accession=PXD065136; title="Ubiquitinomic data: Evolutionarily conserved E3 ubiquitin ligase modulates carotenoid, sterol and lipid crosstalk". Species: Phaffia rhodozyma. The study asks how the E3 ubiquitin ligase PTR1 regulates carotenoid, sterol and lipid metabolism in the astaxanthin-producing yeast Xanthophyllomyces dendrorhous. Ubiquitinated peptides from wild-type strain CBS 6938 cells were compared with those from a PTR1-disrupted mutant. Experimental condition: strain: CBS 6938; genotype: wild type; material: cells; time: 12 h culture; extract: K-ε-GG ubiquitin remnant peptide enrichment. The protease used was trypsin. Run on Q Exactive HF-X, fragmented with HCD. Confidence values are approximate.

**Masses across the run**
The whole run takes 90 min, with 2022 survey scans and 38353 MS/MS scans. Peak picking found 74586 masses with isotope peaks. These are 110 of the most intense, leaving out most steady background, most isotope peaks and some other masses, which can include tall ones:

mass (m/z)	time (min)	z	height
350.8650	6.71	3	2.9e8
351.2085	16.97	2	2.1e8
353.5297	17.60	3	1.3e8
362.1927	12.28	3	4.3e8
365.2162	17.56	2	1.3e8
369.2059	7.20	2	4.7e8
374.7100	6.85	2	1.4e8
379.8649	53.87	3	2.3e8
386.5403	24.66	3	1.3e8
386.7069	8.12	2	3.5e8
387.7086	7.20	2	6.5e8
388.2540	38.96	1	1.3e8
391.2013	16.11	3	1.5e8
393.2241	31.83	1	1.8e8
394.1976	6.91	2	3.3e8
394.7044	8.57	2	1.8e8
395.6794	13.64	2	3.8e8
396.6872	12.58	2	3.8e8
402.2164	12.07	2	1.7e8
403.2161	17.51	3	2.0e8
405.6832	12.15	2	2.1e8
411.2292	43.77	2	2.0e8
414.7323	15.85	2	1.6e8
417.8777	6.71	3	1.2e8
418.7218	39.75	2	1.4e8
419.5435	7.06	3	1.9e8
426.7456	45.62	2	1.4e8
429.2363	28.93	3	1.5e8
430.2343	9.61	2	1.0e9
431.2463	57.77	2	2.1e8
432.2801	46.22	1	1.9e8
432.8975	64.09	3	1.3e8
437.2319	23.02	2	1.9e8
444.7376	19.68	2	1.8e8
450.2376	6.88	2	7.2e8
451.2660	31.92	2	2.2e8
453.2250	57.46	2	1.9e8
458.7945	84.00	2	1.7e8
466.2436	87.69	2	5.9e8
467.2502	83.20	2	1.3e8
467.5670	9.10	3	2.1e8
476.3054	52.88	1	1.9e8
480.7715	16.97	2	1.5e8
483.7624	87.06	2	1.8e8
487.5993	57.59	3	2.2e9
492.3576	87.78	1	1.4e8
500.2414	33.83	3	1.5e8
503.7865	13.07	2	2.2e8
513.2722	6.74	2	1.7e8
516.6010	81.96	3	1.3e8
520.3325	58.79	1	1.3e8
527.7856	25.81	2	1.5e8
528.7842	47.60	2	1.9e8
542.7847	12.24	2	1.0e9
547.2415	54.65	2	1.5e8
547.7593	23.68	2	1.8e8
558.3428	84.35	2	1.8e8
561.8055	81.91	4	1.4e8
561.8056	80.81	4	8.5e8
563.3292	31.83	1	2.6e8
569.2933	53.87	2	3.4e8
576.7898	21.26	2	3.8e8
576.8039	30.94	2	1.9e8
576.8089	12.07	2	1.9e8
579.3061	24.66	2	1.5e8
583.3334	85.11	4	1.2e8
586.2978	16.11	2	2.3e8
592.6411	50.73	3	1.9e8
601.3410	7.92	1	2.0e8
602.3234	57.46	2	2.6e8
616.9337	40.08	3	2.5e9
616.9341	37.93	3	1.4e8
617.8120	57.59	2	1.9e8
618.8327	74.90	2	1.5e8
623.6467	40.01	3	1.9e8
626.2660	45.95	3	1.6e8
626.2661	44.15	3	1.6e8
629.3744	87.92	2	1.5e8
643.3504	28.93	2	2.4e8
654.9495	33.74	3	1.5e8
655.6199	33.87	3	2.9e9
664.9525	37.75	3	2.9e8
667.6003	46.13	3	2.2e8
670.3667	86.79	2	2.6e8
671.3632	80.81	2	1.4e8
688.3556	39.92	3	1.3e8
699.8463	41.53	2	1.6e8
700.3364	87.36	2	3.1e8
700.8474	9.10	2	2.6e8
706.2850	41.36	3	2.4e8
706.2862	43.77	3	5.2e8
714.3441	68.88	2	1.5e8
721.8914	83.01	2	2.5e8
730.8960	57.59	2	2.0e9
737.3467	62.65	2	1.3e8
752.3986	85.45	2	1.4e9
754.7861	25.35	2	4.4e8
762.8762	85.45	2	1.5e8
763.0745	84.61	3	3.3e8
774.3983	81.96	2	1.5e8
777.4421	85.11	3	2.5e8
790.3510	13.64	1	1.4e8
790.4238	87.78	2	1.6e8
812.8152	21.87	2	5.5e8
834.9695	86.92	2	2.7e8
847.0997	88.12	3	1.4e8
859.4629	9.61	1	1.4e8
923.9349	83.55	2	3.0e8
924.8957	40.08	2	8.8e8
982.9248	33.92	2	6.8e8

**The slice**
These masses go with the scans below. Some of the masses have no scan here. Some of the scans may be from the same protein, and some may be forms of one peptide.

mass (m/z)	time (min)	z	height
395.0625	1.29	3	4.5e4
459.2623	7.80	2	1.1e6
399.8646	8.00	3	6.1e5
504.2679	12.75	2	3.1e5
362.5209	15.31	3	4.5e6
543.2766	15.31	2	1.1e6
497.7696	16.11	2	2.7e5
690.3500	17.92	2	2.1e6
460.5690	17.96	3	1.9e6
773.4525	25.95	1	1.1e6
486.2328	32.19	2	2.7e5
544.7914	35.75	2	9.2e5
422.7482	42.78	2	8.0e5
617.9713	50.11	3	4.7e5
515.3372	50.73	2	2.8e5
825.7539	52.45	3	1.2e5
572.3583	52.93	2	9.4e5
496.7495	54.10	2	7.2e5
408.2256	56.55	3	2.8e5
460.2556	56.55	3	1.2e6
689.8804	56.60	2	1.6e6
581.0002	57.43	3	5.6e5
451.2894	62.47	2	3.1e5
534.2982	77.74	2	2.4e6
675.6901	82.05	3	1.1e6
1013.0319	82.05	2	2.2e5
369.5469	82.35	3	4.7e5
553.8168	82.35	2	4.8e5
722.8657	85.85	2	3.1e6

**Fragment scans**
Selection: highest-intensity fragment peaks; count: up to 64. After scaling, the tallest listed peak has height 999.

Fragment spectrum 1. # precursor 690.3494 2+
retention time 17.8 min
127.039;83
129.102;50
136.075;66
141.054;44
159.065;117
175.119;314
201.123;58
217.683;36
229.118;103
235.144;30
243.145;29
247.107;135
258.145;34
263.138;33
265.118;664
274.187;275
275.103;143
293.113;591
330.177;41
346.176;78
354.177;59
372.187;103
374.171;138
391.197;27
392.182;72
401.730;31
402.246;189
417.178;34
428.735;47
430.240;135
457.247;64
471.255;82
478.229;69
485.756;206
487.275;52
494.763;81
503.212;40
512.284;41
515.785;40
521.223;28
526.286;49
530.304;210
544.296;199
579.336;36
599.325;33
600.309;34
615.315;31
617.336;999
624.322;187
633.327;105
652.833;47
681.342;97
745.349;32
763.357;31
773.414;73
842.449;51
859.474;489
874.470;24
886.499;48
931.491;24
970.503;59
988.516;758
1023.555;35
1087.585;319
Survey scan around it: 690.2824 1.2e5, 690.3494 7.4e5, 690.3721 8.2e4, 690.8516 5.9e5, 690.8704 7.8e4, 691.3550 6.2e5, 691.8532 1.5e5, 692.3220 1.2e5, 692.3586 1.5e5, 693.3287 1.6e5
Assignment: EYVEK(+114.04)SQQVR - near certain, 99%
Source protein: Uncharacterized protein (A0A0F7SMN5, Phaffia rhodozyma)
Ion assignments: {"Y immonium": 136.075, "y1": 175.119, "internal VE-CO": 201.123, "internal VE": 229.118, "internal YV-CO": 235.144, "internal YV": 263.138, "a2": 265.118, "y2": 274.187, "b2-H2O": 275.103, "b2": 293.113, "internal K(+114.04)S": 330.177, "internal EK(+114.04)-H2O": 354.177, "internal EK(+114.04)": 372.187, "b3-H2O": 374.171, "b3": 392.182, "y3": 402.246, "y6++": 430.240, "internal VEK(+114.04)": 471.255, "y7-H2O++": 485.756, "y7++": 494.763, "b4-H2O": 503.212, "b4": 521.223, "y4": 530.304, "y8++": 544.296, "y5-H2O": 599.325, "y5-NH3": 600.309, "y5": 617.336, "precursor-H2O++": 681.342, "b5-H2O": 745.349, "b5": 763.357, "y6-NH3": 842.449, "y6": 859.474, "y7-H2O": 970.503, "y7": 988.516, "y8": 1087.585}

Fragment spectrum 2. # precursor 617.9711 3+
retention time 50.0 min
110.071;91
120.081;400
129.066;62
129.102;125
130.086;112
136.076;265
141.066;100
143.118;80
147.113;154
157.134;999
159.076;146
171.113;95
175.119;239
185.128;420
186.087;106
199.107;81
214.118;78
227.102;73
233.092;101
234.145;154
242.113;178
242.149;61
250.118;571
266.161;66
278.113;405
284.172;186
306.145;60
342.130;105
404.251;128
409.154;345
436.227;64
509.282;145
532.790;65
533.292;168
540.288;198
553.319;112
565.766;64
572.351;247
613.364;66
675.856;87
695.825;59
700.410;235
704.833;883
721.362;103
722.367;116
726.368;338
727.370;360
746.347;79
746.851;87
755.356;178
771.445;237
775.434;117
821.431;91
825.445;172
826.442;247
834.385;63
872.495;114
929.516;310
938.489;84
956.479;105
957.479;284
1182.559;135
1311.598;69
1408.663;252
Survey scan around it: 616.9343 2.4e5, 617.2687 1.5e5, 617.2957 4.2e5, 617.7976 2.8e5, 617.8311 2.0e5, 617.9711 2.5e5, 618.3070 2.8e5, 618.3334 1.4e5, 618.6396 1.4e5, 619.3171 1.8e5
Assignment: ALGTTPEDEYK(+114.04)EGLSK - near certain, 99%
Source protein: Ribosome assembly factor mrt4 (A0A0F7SLG1, Phaffia rhodozyma)
Ion assignments: {"y1-H2O": 129.102, "y1-NH3": 130.086, "Y immonium": 136.076, "y1": 147.113, "a2": 157.134, "b2": 185.128, "y2": 234.145, "b3": 242.149, "internal PED": 342.130, "y4": 404.251, "y5": 533.292, "y11-H2O++": 695.825, "y11++": 704.833, "y12-H2O++": 746.347, "y12-NH3++": 746.851, "y12++": 755.356, "y6": 775.434, "y14++": 834.385, "y7": 938.489, "y9": 1182.559, "y10": 1311.598, "y11": 1408.663}
Apparently also in the isolation window: NYMVWGAGAHK [z=2] - b2 278.113, y2 284.172, b3 409.154, y6 540.288, y7 726.368, y9 956.479

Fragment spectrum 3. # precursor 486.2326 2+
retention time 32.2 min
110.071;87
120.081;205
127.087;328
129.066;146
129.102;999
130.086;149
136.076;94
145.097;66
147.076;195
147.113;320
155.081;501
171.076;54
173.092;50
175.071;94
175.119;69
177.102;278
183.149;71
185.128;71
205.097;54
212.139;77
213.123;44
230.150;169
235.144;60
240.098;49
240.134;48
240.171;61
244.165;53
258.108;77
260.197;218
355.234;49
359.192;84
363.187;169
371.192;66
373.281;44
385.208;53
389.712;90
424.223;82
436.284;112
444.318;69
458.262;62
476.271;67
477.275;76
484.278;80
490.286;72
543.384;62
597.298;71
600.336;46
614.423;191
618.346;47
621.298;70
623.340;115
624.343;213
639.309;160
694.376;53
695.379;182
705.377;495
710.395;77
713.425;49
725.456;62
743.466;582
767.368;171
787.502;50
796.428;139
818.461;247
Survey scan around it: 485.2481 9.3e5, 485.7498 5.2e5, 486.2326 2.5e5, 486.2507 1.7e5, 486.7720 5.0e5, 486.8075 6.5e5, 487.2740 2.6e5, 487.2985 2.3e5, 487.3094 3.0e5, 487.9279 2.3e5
Assignment: unassigned
Seems to contain ions of: TKEAVALLK [z=2] - y1 147.113, b2 230.150, y2 260.197, b3 359.192, y3 373.281, y4 444.318, y5 543.384, b6 600.336, y6 614.423, y7 743.466

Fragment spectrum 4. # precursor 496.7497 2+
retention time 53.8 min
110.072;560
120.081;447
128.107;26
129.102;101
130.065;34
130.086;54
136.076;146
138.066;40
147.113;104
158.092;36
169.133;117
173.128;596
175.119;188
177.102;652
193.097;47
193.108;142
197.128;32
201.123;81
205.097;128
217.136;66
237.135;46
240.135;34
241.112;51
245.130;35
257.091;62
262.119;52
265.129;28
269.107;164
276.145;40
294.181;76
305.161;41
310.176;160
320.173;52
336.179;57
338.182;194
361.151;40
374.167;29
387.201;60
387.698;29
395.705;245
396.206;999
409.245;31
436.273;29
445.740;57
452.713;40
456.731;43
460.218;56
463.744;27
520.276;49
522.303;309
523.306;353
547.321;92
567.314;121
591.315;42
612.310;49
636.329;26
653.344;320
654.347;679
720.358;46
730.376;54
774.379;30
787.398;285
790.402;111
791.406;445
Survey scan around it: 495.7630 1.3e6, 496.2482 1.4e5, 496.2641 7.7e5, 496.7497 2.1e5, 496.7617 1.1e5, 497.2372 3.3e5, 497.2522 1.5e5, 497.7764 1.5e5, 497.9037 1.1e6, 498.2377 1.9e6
Assignment: GFGYGTVYK with an M+1 precursor - very likely, 85%; or anything else - long shot, 15%
Source protein: DNA-directed RNA polymerase subunit beta (A0A0F7SEW2, Phaffia rhodozyma)
Ion assignments: {"F immonium": 120.081, "y1-H2O": 129.102, "y1-NH3": 130.086, "Y immonium": 136.076, "y1": 147.113, "a2": 177.102, "b2": 205.097, "b3": 262.119, "y2": 310.176, "y3": 409.245, "y5": 567.314, "y6": 730.376, "y7": 787.398}

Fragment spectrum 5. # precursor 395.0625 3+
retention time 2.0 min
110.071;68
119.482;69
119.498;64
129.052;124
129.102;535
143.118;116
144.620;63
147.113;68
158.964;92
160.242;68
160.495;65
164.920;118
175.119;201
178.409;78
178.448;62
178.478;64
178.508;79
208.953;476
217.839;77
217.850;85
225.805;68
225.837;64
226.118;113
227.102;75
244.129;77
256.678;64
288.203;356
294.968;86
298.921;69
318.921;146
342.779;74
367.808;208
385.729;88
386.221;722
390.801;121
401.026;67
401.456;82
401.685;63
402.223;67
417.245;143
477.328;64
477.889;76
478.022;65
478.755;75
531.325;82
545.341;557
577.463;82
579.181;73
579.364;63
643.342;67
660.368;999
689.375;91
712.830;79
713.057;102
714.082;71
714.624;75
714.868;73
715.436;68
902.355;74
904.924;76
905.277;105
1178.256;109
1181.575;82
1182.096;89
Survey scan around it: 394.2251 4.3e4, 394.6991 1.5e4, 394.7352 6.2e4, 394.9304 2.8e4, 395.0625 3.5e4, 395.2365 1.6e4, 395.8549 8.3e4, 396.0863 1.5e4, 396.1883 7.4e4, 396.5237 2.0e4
Assignment: not identified

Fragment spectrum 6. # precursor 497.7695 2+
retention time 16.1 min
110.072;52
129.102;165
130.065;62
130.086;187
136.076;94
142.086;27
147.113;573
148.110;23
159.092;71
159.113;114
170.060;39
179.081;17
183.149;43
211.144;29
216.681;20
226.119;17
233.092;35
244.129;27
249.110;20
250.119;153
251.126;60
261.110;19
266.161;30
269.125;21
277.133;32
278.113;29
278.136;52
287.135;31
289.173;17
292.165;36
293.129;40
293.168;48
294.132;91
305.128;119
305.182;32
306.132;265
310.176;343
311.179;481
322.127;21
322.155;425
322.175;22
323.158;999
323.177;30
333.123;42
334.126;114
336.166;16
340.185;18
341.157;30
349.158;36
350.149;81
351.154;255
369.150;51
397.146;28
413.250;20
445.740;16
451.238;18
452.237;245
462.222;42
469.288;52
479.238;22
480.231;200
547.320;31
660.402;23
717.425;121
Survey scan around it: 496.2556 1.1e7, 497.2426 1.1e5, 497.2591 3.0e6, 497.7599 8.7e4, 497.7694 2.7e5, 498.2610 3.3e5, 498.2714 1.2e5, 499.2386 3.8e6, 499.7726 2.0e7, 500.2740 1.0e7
Assignment: NYGLK(+114.04)TGK - near certain, 99%
Source protein: DNA-directed RNA polymerase subunit beta (A0A0F7SEW2, Phaffia rhodozyma)
Ion assignments: {"y1-H2O": 129.102, "y1-NH3": 130.086, "Y immonium": 136.076, "y1": 147.113, "a2": 250.119, "b2": 278.113, "y3": 305.182, "y4": 547.320, "y5": 660.402, "y6": 717.425}

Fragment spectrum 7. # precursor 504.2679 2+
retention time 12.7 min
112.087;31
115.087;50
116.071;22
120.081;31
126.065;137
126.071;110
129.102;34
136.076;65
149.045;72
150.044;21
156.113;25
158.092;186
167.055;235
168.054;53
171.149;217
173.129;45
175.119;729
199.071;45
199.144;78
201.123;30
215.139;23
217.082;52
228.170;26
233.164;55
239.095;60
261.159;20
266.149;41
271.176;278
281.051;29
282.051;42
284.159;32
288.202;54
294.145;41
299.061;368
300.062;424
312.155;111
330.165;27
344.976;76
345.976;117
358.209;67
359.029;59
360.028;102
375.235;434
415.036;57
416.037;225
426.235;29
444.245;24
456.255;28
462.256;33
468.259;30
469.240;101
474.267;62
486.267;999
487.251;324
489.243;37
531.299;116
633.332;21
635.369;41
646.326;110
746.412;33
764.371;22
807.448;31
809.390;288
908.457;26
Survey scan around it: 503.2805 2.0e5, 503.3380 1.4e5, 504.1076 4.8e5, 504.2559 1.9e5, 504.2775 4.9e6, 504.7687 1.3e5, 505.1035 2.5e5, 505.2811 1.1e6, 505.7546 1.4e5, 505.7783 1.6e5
Assignment: VVYDGK(+114.04)GR - near certain, 99%
Source protein: DNA-directed RNA polymerase subunit beta (A0A0F7SEW2, Phaffia rhodozyma)
Ion assignments: {"R-NH3 immonium": 112.087, "Y immonium": 136.076, "y1-NH3": 158.092, "a2": 171.149, "y1": 175.119, "b2": 199.144, "y4": 531.299, "y5": 646.326, "y6": 809.390, "y7": 908.457}

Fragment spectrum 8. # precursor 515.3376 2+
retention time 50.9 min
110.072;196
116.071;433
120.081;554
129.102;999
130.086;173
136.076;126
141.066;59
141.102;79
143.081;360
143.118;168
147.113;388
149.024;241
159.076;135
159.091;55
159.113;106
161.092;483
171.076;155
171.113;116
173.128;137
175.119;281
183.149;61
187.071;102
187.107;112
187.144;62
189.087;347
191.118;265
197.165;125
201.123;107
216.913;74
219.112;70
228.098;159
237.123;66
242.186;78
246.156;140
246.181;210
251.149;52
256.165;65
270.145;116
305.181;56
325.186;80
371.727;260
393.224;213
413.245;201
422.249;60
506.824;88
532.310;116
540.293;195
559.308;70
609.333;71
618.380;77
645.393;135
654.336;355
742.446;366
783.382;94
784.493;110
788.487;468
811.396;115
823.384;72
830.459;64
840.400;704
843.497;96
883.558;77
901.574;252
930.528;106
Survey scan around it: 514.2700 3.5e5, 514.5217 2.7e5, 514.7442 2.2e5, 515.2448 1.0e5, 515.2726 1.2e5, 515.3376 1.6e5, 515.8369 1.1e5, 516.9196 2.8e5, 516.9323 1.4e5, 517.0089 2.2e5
Assignment: KLGLATSLVK - near certain, 99%
Source protein: Ribosome assembly factor mrt4 (A0A0F7SLG1, Phaffia rhodozyma)
Ion assignments: {"y1-H2O": 129.102, "y1-NH3": 130.086, "y1": 147.113, "b2": 242.186, "y2": 246.181, "precursor-NH3++": 506.824, "y6": 618.380, "b8": 784.493, "y8": 788.487, "b9": 883.558, "y9": 901.574}
Apparently also in the isolation window: STGENFFAR [z=2] - y1 175.119, b2 189.087, y2 246.156, y3 393.224, y4 540.293, y5 654.336, y6 783.382, y7 840.400

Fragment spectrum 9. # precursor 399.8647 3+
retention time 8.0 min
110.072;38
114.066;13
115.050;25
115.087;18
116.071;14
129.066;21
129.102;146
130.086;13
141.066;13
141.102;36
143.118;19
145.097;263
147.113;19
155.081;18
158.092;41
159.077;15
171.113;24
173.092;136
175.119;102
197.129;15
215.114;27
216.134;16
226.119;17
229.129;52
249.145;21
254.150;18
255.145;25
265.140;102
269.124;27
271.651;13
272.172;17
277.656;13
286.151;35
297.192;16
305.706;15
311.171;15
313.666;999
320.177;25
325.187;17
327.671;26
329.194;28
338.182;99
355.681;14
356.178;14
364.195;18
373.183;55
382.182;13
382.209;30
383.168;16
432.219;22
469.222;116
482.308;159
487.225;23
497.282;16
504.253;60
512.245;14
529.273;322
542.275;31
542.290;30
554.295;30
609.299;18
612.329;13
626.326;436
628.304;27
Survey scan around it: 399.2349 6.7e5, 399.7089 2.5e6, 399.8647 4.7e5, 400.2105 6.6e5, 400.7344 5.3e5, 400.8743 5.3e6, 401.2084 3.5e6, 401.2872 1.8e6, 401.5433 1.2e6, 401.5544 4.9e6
Assignment: RTDNK(+114.04)MYR - very likely, 90%
Source protein: DNA-directed RNA polymerase subunit beta (A0A0F7SEW2, Phaffia rhodozyma)
Ion assignments: {"y1-NH3": 158.092, "y1": 175.119, "y2": 338.182, "b3": 373.183, "y3": 469.222, "b4": 487.225}

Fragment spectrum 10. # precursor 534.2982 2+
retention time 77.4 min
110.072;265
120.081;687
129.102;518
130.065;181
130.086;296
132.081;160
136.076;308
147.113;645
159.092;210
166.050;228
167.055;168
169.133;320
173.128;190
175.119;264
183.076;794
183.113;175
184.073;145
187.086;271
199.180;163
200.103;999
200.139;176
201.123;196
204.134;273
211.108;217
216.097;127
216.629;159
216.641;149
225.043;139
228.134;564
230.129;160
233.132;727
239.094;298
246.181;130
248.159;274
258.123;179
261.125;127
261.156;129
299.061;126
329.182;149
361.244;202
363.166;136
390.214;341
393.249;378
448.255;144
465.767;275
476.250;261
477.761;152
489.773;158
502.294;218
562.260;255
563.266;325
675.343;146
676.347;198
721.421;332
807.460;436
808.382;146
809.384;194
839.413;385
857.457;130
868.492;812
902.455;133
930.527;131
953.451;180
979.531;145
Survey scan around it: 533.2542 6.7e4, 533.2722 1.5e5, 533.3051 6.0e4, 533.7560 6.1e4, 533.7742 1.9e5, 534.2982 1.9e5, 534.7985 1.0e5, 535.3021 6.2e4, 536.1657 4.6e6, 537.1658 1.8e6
Assignment: AGAGFLTGFVK - long shot, 35%; or anything else - likely, 65%
Source protein: Uncharacterized protein (A0A0F7SGL2, Phaffia rhodozyma), if the peptide is right
Ion assignments: {"F immonium": 120.081, "y1-H2O": 129.102, "y1-NH3": 130.086, "y1": 147.113, "b3": 200.103, "y2": 246.181, "y3": 393.249, "y10-H2O++": 489.773, "b8": 675.343, "y8": 868.492, "y10-NH3": 979.531}

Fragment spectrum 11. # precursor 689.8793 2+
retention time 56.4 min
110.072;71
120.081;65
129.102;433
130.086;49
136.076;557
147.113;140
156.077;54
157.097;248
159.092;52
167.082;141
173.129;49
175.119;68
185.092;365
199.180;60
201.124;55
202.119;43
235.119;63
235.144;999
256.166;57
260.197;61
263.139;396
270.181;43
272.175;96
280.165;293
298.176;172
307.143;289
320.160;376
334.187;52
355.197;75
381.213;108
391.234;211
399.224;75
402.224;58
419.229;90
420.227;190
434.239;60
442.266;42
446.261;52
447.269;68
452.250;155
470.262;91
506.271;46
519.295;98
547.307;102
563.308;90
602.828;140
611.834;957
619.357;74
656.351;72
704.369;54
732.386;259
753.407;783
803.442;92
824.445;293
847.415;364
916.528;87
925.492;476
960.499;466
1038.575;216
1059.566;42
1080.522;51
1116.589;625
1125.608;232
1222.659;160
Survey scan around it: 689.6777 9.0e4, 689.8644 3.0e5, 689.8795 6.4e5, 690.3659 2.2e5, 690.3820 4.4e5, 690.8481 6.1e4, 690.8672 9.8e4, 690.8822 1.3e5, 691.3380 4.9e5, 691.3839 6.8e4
Assignment: GVPSLTAPHVIC(+57.02)K - near certain, 99%
Source protein: Ribosome assembly factor mrt4 (A0A0F7SLG1, Phaffia rhodozyma)
Ion assignments: {"H immonium": 110.072, "a2": 129.102, "y1-NH3": 130.086, "y1": 147.113, "b2": 157.097, "internal PSL-H2O": 280.165, "internal PSL": 298.176, "y2": 307.143, "internal PHV": 334.187, "internal PSLT": 399.224, "y3": 420.227, "internal PHVI": 447.269, "internal PSLTA": 470.262, "y4": 519.295, "y10++": 563.308, "y11-H2O++": 602.828, "y11++": 611.834, "y5": 656.351, "y6": 753.407, "y7": 824.445, "y8": 925.492, "y9": 1038.575, "y10": 1125.608, "y11": 1222.659}
Apparently also in the isolation window: YVGVIDGQTGEIK [z=2] - y2 260.197, b2 263.139, b3 320.160, b4 419.229, y4 446.261, y5 547.307, y7 732.386, y8 847.415, y9 960.499, y10 1059.566, y11 1116.589

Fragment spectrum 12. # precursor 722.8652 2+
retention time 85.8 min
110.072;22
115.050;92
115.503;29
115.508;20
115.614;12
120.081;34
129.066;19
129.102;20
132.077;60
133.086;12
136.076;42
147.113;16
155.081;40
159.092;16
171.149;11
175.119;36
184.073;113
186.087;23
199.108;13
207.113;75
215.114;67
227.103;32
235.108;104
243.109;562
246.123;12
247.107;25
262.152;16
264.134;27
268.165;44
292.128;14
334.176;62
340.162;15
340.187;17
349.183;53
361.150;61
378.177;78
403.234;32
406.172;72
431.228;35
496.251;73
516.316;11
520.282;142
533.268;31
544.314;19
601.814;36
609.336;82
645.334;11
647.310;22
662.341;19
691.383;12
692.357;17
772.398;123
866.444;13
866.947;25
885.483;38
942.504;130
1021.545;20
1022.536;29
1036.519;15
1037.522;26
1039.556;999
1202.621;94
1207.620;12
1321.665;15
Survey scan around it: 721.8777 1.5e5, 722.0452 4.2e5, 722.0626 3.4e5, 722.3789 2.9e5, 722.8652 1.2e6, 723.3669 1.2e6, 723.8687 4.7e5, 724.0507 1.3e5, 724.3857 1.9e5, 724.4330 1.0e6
Assignment: GGQYPGLYLFSSR - near certain, 99%
Source protein: DNA-directed RNA polymerase subunit beta (A0A0F7SEW2, Phaffia rhodozyma)
Ion assignments: {"b2": 115.050, "F immonium": 120.081, "Y immonium": 136.076, "internal PG": 155.081, "y1": 175.119, "internal GQ": 186.087, "internal FS-CO": 207.113, "a3": 215.114, "internal FS": 235.108, "b3": 243.109, "y2": 262.152, "internal QY-CO": 264.134, "internal PGL": 268.165, "internal QY": 292.128, "internal GLY": 334.176, "y3": 349.183, "a4": 378.177, "b4": 406.172, "internal YPGL": 431.228, "y4": 496.251, "y9++": 520.282, "internal PGLYL": 544.314, "y10++": 601.814, "y5": 609.336, "internal PGLYLF": 691.383, "y6": 772.398, "y7": 885.483, "y8": 942.504, "y9-H2O": 1021.545, "y9-NH3": 1022.536, "y9": 1039.556, "y10": 1202.621}

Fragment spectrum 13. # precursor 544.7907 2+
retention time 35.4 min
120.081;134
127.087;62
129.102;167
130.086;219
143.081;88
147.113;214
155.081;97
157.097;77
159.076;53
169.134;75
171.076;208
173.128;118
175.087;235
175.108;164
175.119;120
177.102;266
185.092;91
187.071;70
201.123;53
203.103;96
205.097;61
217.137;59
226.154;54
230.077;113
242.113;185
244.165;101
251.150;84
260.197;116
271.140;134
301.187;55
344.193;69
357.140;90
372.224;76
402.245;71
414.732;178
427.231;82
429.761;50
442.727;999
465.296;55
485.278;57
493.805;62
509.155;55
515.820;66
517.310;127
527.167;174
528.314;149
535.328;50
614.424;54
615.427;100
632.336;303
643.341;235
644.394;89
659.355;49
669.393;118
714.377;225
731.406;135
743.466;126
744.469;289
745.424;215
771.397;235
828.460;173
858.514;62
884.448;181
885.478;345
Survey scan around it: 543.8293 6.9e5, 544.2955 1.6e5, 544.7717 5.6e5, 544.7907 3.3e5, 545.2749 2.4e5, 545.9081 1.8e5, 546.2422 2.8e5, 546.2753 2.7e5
Assignment: TTGPVDQLTR with an M+1 precursor - near certain, 99%
Source protein: DNA-directed RNA polymerase subunit beta (A0A0F7SEW2, Phaffia rhodozyma)
Ion assignments: {"a2": 175.108, "y1": 175.119, "b2-H2O": 185.092, "b2": 203.103, "b3-H2O": 242.113, "y3-NH3": 372.224, "y7++": 414.732, "y4": 517.310, "y5": 632.336, "y6-NH3": 714.377, "y6": 731.406, "y7": 828.460, "y8": 885.478}

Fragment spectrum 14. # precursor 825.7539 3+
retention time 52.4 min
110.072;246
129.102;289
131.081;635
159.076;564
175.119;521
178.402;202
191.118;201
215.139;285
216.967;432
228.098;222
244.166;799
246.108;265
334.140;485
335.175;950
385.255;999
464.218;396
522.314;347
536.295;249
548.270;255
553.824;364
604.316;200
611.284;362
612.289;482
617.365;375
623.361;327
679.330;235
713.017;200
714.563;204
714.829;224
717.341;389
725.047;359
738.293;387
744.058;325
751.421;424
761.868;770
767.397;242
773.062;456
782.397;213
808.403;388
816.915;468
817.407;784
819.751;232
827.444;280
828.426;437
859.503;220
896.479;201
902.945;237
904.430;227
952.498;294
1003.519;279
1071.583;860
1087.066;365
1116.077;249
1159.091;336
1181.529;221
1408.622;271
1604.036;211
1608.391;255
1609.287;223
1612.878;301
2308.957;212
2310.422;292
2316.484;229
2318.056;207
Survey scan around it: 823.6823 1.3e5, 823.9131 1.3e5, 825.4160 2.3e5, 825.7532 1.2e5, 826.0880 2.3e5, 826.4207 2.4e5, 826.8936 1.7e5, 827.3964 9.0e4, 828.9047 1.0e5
Assignment: SASGPATNHFGIGGDIK(+114.04)QTHPLR - very likely, 90%
Source protein: DNA-directed RNA polymerase subunit beta (A0A0F7SEW2, Phaffia rhodozyma)
Ion assignments: {"H immonium": 110.072, "a2": 131.081, "b2": 159.076, "y1": 175.119, "b3-H2O": 228.098, "b3": 246.108, "y3": 385.255, "y4": 522.314, "y8++": 553.824, "y5": 623.361, "y20+++": 744.058, "y6": 751.421, "y21+++": 773.062, "precursor-H2O+++": 819.751, "y16++": 952.498, "y19++": 1087.066, "y21++": 1159.091}

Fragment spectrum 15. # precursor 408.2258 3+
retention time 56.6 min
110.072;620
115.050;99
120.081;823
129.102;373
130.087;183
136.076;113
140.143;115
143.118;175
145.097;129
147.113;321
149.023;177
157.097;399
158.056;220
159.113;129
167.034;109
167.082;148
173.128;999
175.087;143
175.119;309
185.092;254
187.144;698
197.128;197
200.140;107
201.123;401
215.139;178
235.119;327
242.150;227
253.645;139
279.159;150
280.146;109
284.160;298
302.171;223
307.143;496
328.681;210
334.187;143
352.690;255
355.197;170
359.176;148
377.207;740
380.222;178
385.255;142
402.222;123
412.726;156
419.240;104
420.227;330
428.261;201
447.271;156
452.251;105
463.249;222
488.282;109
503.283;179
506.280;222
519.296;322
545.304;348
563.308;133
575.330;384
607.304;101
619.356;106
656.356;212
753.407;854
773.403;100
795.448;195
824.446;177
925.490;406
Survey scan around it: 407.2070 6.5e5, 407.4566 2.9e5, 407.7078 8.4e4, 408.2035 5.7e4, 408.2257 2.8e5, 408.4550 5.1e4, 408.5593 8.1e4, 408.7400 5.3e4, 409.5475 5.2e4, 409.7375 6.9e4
Relative to scan 11, this peptide measures about 156.09 Da lighter. Shared peaks include scan 11's y2, y3, y4, y5, y6, y7, y8 and y10++.
Assignment: PSLTAPHVIC(+57.02)K - near certain, 99%
Source protein: Ribosome assembly factor mrt4 (A0A0F7SLG1, Phaffia rhodozyma)
Ion assignments: {"H immonium": 110.072, "y1-H2O": 129.102, "y1-NH3": 130.087, "y1": 147.113, "a2": 157.097, "b2-H2O": 167.082, "internal SL-CO": 173.128, "b2": 185.092, "internal LT-CO": 187.144, "internal LT-H2O": 197.128, "internal SL": 201.123, "internal LT": 215.139, "internal PH": 235.119, "internal SLT-H2O": 284.160, "internal SLT": 302.171, "y2": 307.143, "y5++": 328.681, "internal PHV": 334.187, "b7++": 352.690, "y6++": 377.207, "b8++": 402.222, "y7++": 412.726, "y3": 420.227, "internal PHVI": 447.271, "b5-H2O": 452.251, "y8++": 463.249, "y4": 519.296, "y10++": 563.308, "internal PHVIC(+57.02)": 607.304, "y5": 656.356, "y6": 753.407, "y7": 824.446, "y8": 925.490}

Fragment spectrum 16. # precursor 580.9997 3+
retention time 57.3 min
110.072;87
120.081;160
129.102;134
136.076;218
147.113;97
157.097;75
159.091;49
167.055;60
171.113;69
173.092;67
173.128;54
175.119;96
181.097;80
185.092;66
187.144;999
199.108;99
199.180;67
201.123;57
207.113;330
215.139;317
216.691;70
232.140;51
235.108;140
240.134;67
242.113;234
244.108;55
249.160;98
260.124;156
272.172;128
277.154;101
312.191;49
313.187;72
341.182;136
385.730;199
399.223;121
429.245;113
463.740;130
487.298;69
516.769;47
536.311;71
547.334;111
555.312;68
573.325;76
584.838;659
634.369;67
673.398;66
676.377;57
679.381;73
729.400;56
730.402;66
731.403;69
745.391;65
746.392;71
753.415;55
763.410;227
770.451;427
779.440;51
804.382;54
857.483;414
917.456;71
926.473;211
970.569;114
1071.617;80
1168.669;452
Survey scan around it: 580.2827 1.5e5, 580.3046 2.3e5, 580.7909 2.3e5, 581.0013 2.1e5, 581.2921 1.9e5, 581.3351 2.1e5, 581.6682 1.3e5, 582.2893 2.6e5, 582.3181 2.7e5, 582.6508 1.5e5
Assignment: TLTGTVPTISPSVSKPR - near certain, 99%
Source protein: Armadillo-type fold (A0A0F7STT5, Phaffia rhodozyma)
Ion assignments: {"internal SP-CO": 157.097, "internal PT-CO": 171.113, "internal TV-CO": 173.128, "y1": 175.119, "internal PT-H2O": 181.097, "internal SP": 185.092, "a2": 187.144, "internal PT": 199.108, "internal TV": 201.123, "b2": 215.139, "internal TGT-H2O": 242.113, "internal TGT": 260.124, "y2": 272.172, "internal PTI": 312.191, "internal SKP": 313.187, "y7++": 385.730, "internal TVPT": 399.223, "y8++": 429.245, "y4": 487.298, "y10++": 536.311, "b6-H2O": 555.312, "b6": 573.325, "y11++": 584.838, "y12++": 634.369, "y6": 673.398, "y13-NH3++": 676.377, "b8-H2O": 753.415, "y7": 770.451, "y8": 857.483, "y9": 970.569, "y10": 1071.617, "y11": 1168.669}

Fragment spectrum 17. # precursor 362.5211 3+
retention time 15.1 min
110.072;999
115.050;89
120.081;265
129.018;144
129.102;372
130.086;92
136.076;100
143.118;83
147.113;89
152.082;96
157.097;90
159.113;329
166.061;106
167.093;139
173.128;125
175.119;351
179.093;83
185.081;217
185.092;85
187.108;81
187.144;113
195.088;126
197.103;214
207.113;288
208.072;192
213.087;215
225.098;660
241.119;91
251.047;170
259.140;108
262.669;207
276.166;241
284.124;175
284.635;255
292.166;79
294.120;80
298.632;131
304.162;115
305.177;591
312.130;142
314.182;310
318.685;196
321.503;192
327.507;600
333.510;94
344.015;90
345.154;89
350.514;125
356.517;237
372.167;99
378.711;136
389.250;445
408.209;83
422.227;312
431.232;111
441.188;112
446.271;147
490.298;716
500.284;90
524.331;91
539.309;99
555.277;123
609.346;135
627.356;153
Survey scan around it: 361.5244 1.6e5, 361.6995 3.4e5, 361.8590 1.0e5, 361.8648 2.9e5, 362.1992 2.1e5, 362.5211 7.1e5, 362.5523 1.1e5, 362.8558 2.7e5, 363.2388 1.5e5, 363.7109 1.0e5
Assignment: SHSFHTLTR - near certain, 99%
Source protein: DNA-directed RNA polymerase subunit beta (A0A0F7SEW2, Phaffia rhodozyma)
Ion assignments: {"H immonium": 110.072, "F immonium": 120.081, "y1": 175.119, "a2": 197.103, "b2": 225.098, "y2-NH3": 259.140, "y2": 276.166, "b3-H2O": 294.120, "b5++": 298.632, "y5-H2O++": 305.177, "b3": 312.130, "y5++": 314.182, "y8+++": 333.510, "precursor-H2O+++": 356.517, "internal HSF": 372.167, "y6-H2O++": 378.711, "y3": 389.250, "y7-H2O++": 422.227, "y7++": 431.232, "b4-H2O": 441.188, "y4": 490.298, "y5-H2O": 609.346, "y5": 627.356}

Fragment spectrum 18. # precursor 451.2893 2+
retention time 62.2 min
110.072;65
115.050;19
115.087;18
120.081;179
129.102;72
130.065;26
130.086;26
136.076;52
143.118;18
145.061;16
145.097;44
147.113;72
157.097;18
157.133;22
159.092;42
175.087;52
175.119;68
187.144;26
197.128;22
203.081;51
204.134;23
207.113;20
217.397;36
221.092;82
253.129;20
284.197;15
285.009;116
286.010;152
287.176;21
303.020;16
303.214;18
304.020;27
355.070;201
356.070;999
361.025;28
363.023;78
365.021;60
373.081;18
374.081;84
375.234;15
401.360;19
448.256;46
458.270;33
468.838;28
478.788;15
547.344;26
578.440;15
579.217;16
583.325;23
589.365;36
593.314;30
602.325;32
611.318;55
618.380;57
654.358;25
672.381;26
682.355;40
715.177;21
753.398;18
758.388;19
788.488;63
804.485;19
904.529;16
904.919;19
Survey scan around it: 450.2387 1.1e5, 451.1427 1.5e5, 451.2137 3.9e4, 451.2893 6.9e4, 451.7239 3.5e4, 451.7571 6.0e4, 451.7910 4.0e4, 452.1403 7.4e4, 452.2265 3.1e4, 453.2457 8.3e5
Compared with scan 8, the neutral mass is about 128.10 Da lighter. Shared peaks include scan 8's y1, y6 and y8.
Assignment: LGLATSLVK - very likely, 90%
Source protein: Ribosome assembly factor mrt4 (A0A0F7SLG1, Phaffia rhodozyma)
Ion assignments: {"y1-H2O": 129.102, "y1-NH3": 130.086, "a2": 143.118, "y1": 147.113, "b3": 284.197, "y5": 547.344, "y6": 618.380, "y8": 788.488}

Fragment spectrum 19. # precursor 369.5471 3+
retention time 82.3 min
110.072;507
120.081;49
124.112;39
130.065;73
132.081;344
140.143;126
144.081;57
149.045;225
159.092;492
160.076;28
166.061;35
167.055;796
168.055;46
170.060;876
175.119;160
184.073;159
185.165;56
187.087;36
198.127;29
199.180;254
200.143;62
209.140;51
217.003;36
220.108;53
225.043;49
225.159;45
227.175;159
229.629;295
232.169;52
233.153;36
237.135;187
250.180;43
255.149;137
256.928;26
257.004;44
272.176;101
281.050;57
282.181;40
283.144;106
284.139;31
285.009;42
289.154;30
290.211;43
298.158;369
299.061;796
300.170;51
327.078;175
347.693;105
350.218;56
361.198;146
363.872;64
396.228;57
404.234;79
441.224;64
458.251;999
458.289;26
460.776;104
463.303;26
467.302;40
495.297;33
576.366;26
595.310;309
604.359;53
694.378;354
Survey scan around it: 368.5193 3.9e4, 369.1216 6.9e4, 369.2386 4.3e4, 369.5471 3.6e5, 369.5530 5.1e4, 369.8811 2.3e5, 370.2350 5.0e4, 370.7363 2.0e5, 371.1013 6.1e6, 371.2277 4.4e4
Assignment: WLIVHPWR - near certain, 99%
Source protein: Terpene cyclase/mutase family member (A0A0F7SSB6, Phaffia rhodozyma)
Ion assignments: {"H immonium": 110.072, "W immonium": 159.092, "y1": 175.119, "internal LI-CO": 199.180, "internal VH-CO": 209.140, "internal LI": 227.175, "y3++": 229.629, "internal VH": 237.135, "a2": 272.176, "internal PW": 284.139, "y4++": 298.158, "b2": 300.170, "y5++": 347.693, "internal IVH": 350.218, "y2": 361.198, "precursor-NH3+++": 363.872, "y6++": 404.234, "y3-NH3": 441.224, "y3": 458.251, "y7++": 460.776, "internal LIVH": 463.303, "y4": 595.310, "y5": 694.378}

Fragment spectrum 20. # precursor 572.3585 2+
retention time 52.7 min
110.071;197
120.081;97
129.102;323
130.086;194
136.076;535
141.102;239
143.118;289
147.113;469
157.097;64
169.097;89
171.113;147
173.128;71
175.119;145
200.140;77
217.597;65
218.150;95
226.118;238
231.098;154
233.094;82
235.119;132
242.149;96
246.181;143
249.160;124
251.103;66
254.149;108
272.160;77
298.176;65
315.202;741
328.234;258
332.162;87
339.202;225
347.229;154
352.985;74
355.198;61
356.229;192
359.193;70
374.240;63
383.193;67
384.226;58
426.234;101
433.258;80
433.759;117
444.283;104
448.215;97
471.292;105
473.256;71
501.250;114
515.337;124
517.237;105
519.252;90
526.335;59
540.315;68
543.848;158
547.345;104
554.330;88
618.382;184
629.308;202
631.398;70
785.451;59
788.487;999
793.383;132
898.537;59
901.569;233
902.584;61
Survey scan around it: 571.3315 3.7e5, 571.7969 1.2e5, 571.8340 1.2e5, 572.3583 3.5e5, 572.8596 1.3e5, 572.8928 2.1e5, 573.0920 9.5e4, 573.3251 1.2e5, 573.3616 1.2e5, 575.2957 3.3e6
Compared with scan 8, this peptide measures about 114.04 Da heavier. The peaks in common include scan 8's y1, y2, y6, y8 and y9. Shifted by that mass: scan 8's b2 to 356.229, b8 to 898.537.
Assignment: K(+114.04)LGLATSLVK - near certain, 99%
Source protein: Ribosome assembly factor mrt4 (A0A0F7SLG1, Phaffia rhodozyma)
Ion assignments: {"y1-H2O": 129.102, "y1-NH3": 130.086, "y1": 147.113, "internal GLA": 242.149, "y2": 246.181, "a2": 328.234, "b2-NH3": 339.202, "b2": 356.229, "b7-H2O++": 384.226, "b4": 526.335, "y5": 547.345, "y6": 618.382, "b7": 785.451, "y8": 788.487, "b8": 898.537, "y9": 901.569}

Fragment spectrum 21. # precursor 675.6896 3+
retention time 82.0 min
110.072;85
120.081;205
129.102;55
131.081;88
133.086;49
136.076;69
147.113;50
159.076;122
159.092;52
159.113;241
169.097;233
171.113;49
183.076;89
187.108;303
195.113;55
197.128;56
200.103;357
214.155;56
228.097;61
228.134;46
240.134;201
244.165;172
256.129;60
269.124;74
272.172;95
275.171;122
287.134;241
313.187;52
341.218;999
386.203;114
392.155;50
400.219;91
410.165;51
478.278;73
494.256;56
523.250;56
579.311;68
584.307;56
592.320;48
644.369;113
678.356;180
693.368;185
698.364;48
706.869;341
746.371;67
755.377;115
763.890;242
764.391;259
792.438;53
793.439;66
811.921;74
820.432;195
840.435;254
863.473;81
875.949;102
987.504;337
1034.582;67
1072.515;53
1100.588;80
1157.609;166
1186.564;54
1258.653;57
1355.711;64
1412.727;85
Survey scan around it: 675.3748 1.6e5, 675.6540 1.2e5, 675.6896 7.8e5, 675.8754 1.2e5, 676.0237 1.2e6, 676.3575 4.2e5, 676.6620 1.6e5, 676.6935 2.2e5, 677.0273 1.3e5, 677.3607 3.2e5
Assignment: VSAQLNGPTGLFFTNHPPK - near certain, 99%
Source protein: Ribosome assembly factor mrt4 (A0A0F7SLG1, Phaffia rhodozyma)
Ion assignments: {"H immonium": 110.072, "F immonium": 120.081, "y1-H2O": 129.102, "internal SA-CO": 131.081, "y1": 147.113, "internal SA": 159.076, "a2": 159.113, "b2-H2O": 169.097, "y3++": 171.113, "b2": 187.108, "internal PP": 195.113, "internal AQ": 200.103, "internal LN": 228.134, "b3-H2O": 240.134, "y2": 244.165, "internal GPT": 256.129, "internal NGP": 269.124, "internal SAQ": 287.134, "internal AQL": 313.187, "y3": 341.218, "b4": 386.203, "internal SAQL": 400.219, "y4": 478.278, "y8++": 494.256, "y10++": 579.311, "y5": 592.320, "y12++": 678.356, "y6": 693.368, "y13++": 706.869, "y14-NH3++": 755.377, "y14++": 763.890, "y14++ isotope": 764.391, "y15-NH3++": 811.921, "y15++": 820.432, "y7": 840.435, "y16-NH3++": 875.949, "y8": 987.504, "y9": 1100.588, "y10": 1157.609, "y11": 1258.653, "y12": 1355.711, "y13": 1412.727}

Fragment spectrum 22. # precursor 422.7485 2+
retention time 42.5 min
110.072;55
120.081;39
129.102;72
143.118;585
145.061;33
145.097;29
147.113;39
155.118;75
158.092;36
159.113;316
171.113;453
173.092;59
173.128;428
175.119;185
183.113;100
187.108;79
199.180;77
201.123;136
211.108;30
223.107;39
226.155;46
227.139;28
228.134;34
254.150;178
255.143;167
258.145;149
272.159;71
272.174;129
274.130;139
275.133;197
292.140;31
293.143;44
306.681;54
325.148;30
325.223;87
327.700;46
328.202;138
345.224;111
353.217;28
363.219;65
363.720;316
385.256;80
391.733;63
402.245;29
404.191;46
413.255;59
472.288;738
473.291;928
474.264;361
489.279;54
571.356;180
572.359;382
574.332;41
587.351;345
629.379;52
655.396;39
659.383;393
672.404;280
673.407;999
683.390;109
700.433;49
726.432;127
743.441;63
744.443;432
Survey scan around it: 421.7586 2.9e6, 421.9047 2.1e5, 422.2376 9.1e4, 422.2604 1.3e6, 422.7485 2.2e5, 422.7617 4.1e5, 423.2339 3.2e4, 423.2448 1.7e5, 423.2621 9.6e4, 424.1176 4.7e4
Assignment: SGLIEAVR - very likely, 90%
Source protein: Ribosome assembly factor mrt4 (A0A0F7SLG1, Phaffia rhodozyma)
Ion assignments: {"b2": 145.061, "y1-NH3": 158.092, "y1": 175.119, "b3": 258.145, "y3-NH3": 328.202, "y3": 345.224, "b4-H2O": 353.217, "y4": 474.264, "y5": 587.351, "y6": 700.433}

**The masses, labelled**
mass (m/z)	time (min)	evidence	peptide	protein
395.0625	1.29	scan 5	unlabelled	-
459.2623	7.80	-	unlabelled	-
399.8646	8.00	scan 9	RTDNK(+114.04)MYR	DNA-directed RNA polymerase subunit beta (A0A0F7SEW2)
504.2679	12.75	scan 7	VVYDGK(+114.04)GR	DNA-directed RNA polymerase subunit beta (A0A0F7SEW2)
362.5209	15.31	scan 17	SHSFHTLTR	DNA-directed RNA polymerase subunit beta (A0A0F7SEW2)
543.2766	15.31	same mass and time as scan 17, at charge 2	SHSFHTLTR	DNA-directed RNA polymerase subunit beta (A0A0F7SEW2)
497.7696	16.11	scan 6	NYGLK(+114.04)TGK	DNA-directed RNA polymerase subunit beta (A0A0F7SEW2)
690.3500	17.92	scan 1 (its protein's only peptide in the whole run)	EYVEK(+114.04)SQQVR	Uncharacterized protein (A0A0F7SMN5) (rests on one peptide)
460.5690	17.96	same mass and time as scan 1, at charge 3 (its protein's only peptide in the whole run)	EYVEK(+114.04)SQQVR	Uncharacterized protein (A0A0F7SMN5) (rests on one peptide)
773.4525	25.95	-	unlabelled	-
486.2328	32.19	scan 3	unlabelled	-
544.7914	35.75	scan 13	TTGPVDQLTR with an M+1 precursor	DNA-directed RNA polymerase subunit beta (A0A0F7SEW2)
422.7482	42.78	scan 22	SGLIEAVR	Ribosome assembly factor mrt4 (A0A0F7SLG1)
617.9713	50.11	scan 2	ALGTTPEDEYK(+114.04)EGLSK	Ribosome assembly factor mrt4 (A0A0F7SLG1)
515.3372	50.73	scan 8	KLGLATSLVK	Ribosome assembly factor mrt4 (A0A0F7SLG1)
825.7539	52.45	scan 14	SASGPATNHFGIGGDIK(+114.04)QTHPLR	DNA-directed RNA polymerase subunit beta (A0A0F7SEW2)
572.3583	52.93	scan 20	K(+114.04)LGLATSLVK	Ribosome assembly factor mrt4 (A0A0F7SLG1)
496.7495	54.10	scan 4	GFGYGTVYK with an M+1 precursor	DNA-directed RNA polymerase subunit beta (A0A0F7SEW2)
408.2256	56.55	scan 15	PSLTAPHVIC(+57.02)K	Ribosome assembly factor mrt4 (A0A0F7SLG1)
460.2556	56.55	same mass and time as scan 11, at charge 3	GVPSLTAPHVIC(+57.02)K	Ribosome assembly factor mrt4 (A0A0F7SLG1)
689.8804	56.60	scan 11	GVPSLTAPHVIC(+57.02)K	Ribosome assembly factor mrt4 (A0A0F7SLG1)
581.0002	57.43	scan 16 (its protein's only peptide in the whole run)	TLTGTVPTISPSVSKPR	Armadillo-type fold (A0A0F7STT5) (rests on one peptide)
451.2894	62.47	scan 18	LGLATSLVK	Ribosome assembly factor mrt4 (A0A0F7SLG1)
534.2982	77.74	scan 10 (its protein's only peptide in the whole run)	AGAGFLTGFVK (only a guess)	Uncharacterized protein (A0A0F7SGL2), if the peptide is right (rests on one peptide)
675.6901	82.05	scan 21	VSAQLNGPTGLFFTNHPPK	Ribosome assembly factor mrt4 (A0A0F7SLG1)
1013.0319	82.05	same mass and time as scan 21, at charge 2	VSAQLNGPTGLFFTNHPPK	Ribosome assembly factor mrt4 (A0A0F7SLG1)
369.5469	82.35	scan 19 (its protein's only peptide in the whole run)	WLIVHPWR	Terpene cyclase/mutase family member (A0A0F7SSB6) (rests on one peptide)
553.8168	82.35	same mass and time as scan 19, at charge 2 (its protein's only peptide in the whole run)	WLIVHPWR	Terpene cyclase/mutase family member (A0A0F7SSB6) (rests on one peptide)
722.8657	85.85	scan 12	GGQYPGLYLFSSR	DNA-directed RNA polymerase subunit beta (A0A0F7SEW2)

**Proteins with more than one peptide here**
- Scans 2, 8, 11, 15, 18, 20, 21 and 22: 7 peptides of Ribosome assembly factor mrt4 (A0A0F7SLG1, Phaffia rhodozyma). These scans cover residues 24-31, 77-111 and 163-185 of its 260 residues.
- Scans 4, 6, 7, 9, 12, 13, 14 and 17: 8 peptides of DNA-directed RNA polymerase subunit beta (A0A0F7SEW2, Phaffia rhodozyma). These scans cover residues 18-26, 81-88, 313-320, 629-641, 745-752, 806-814, 826-848 and 1058-1067 of its 1203 residues.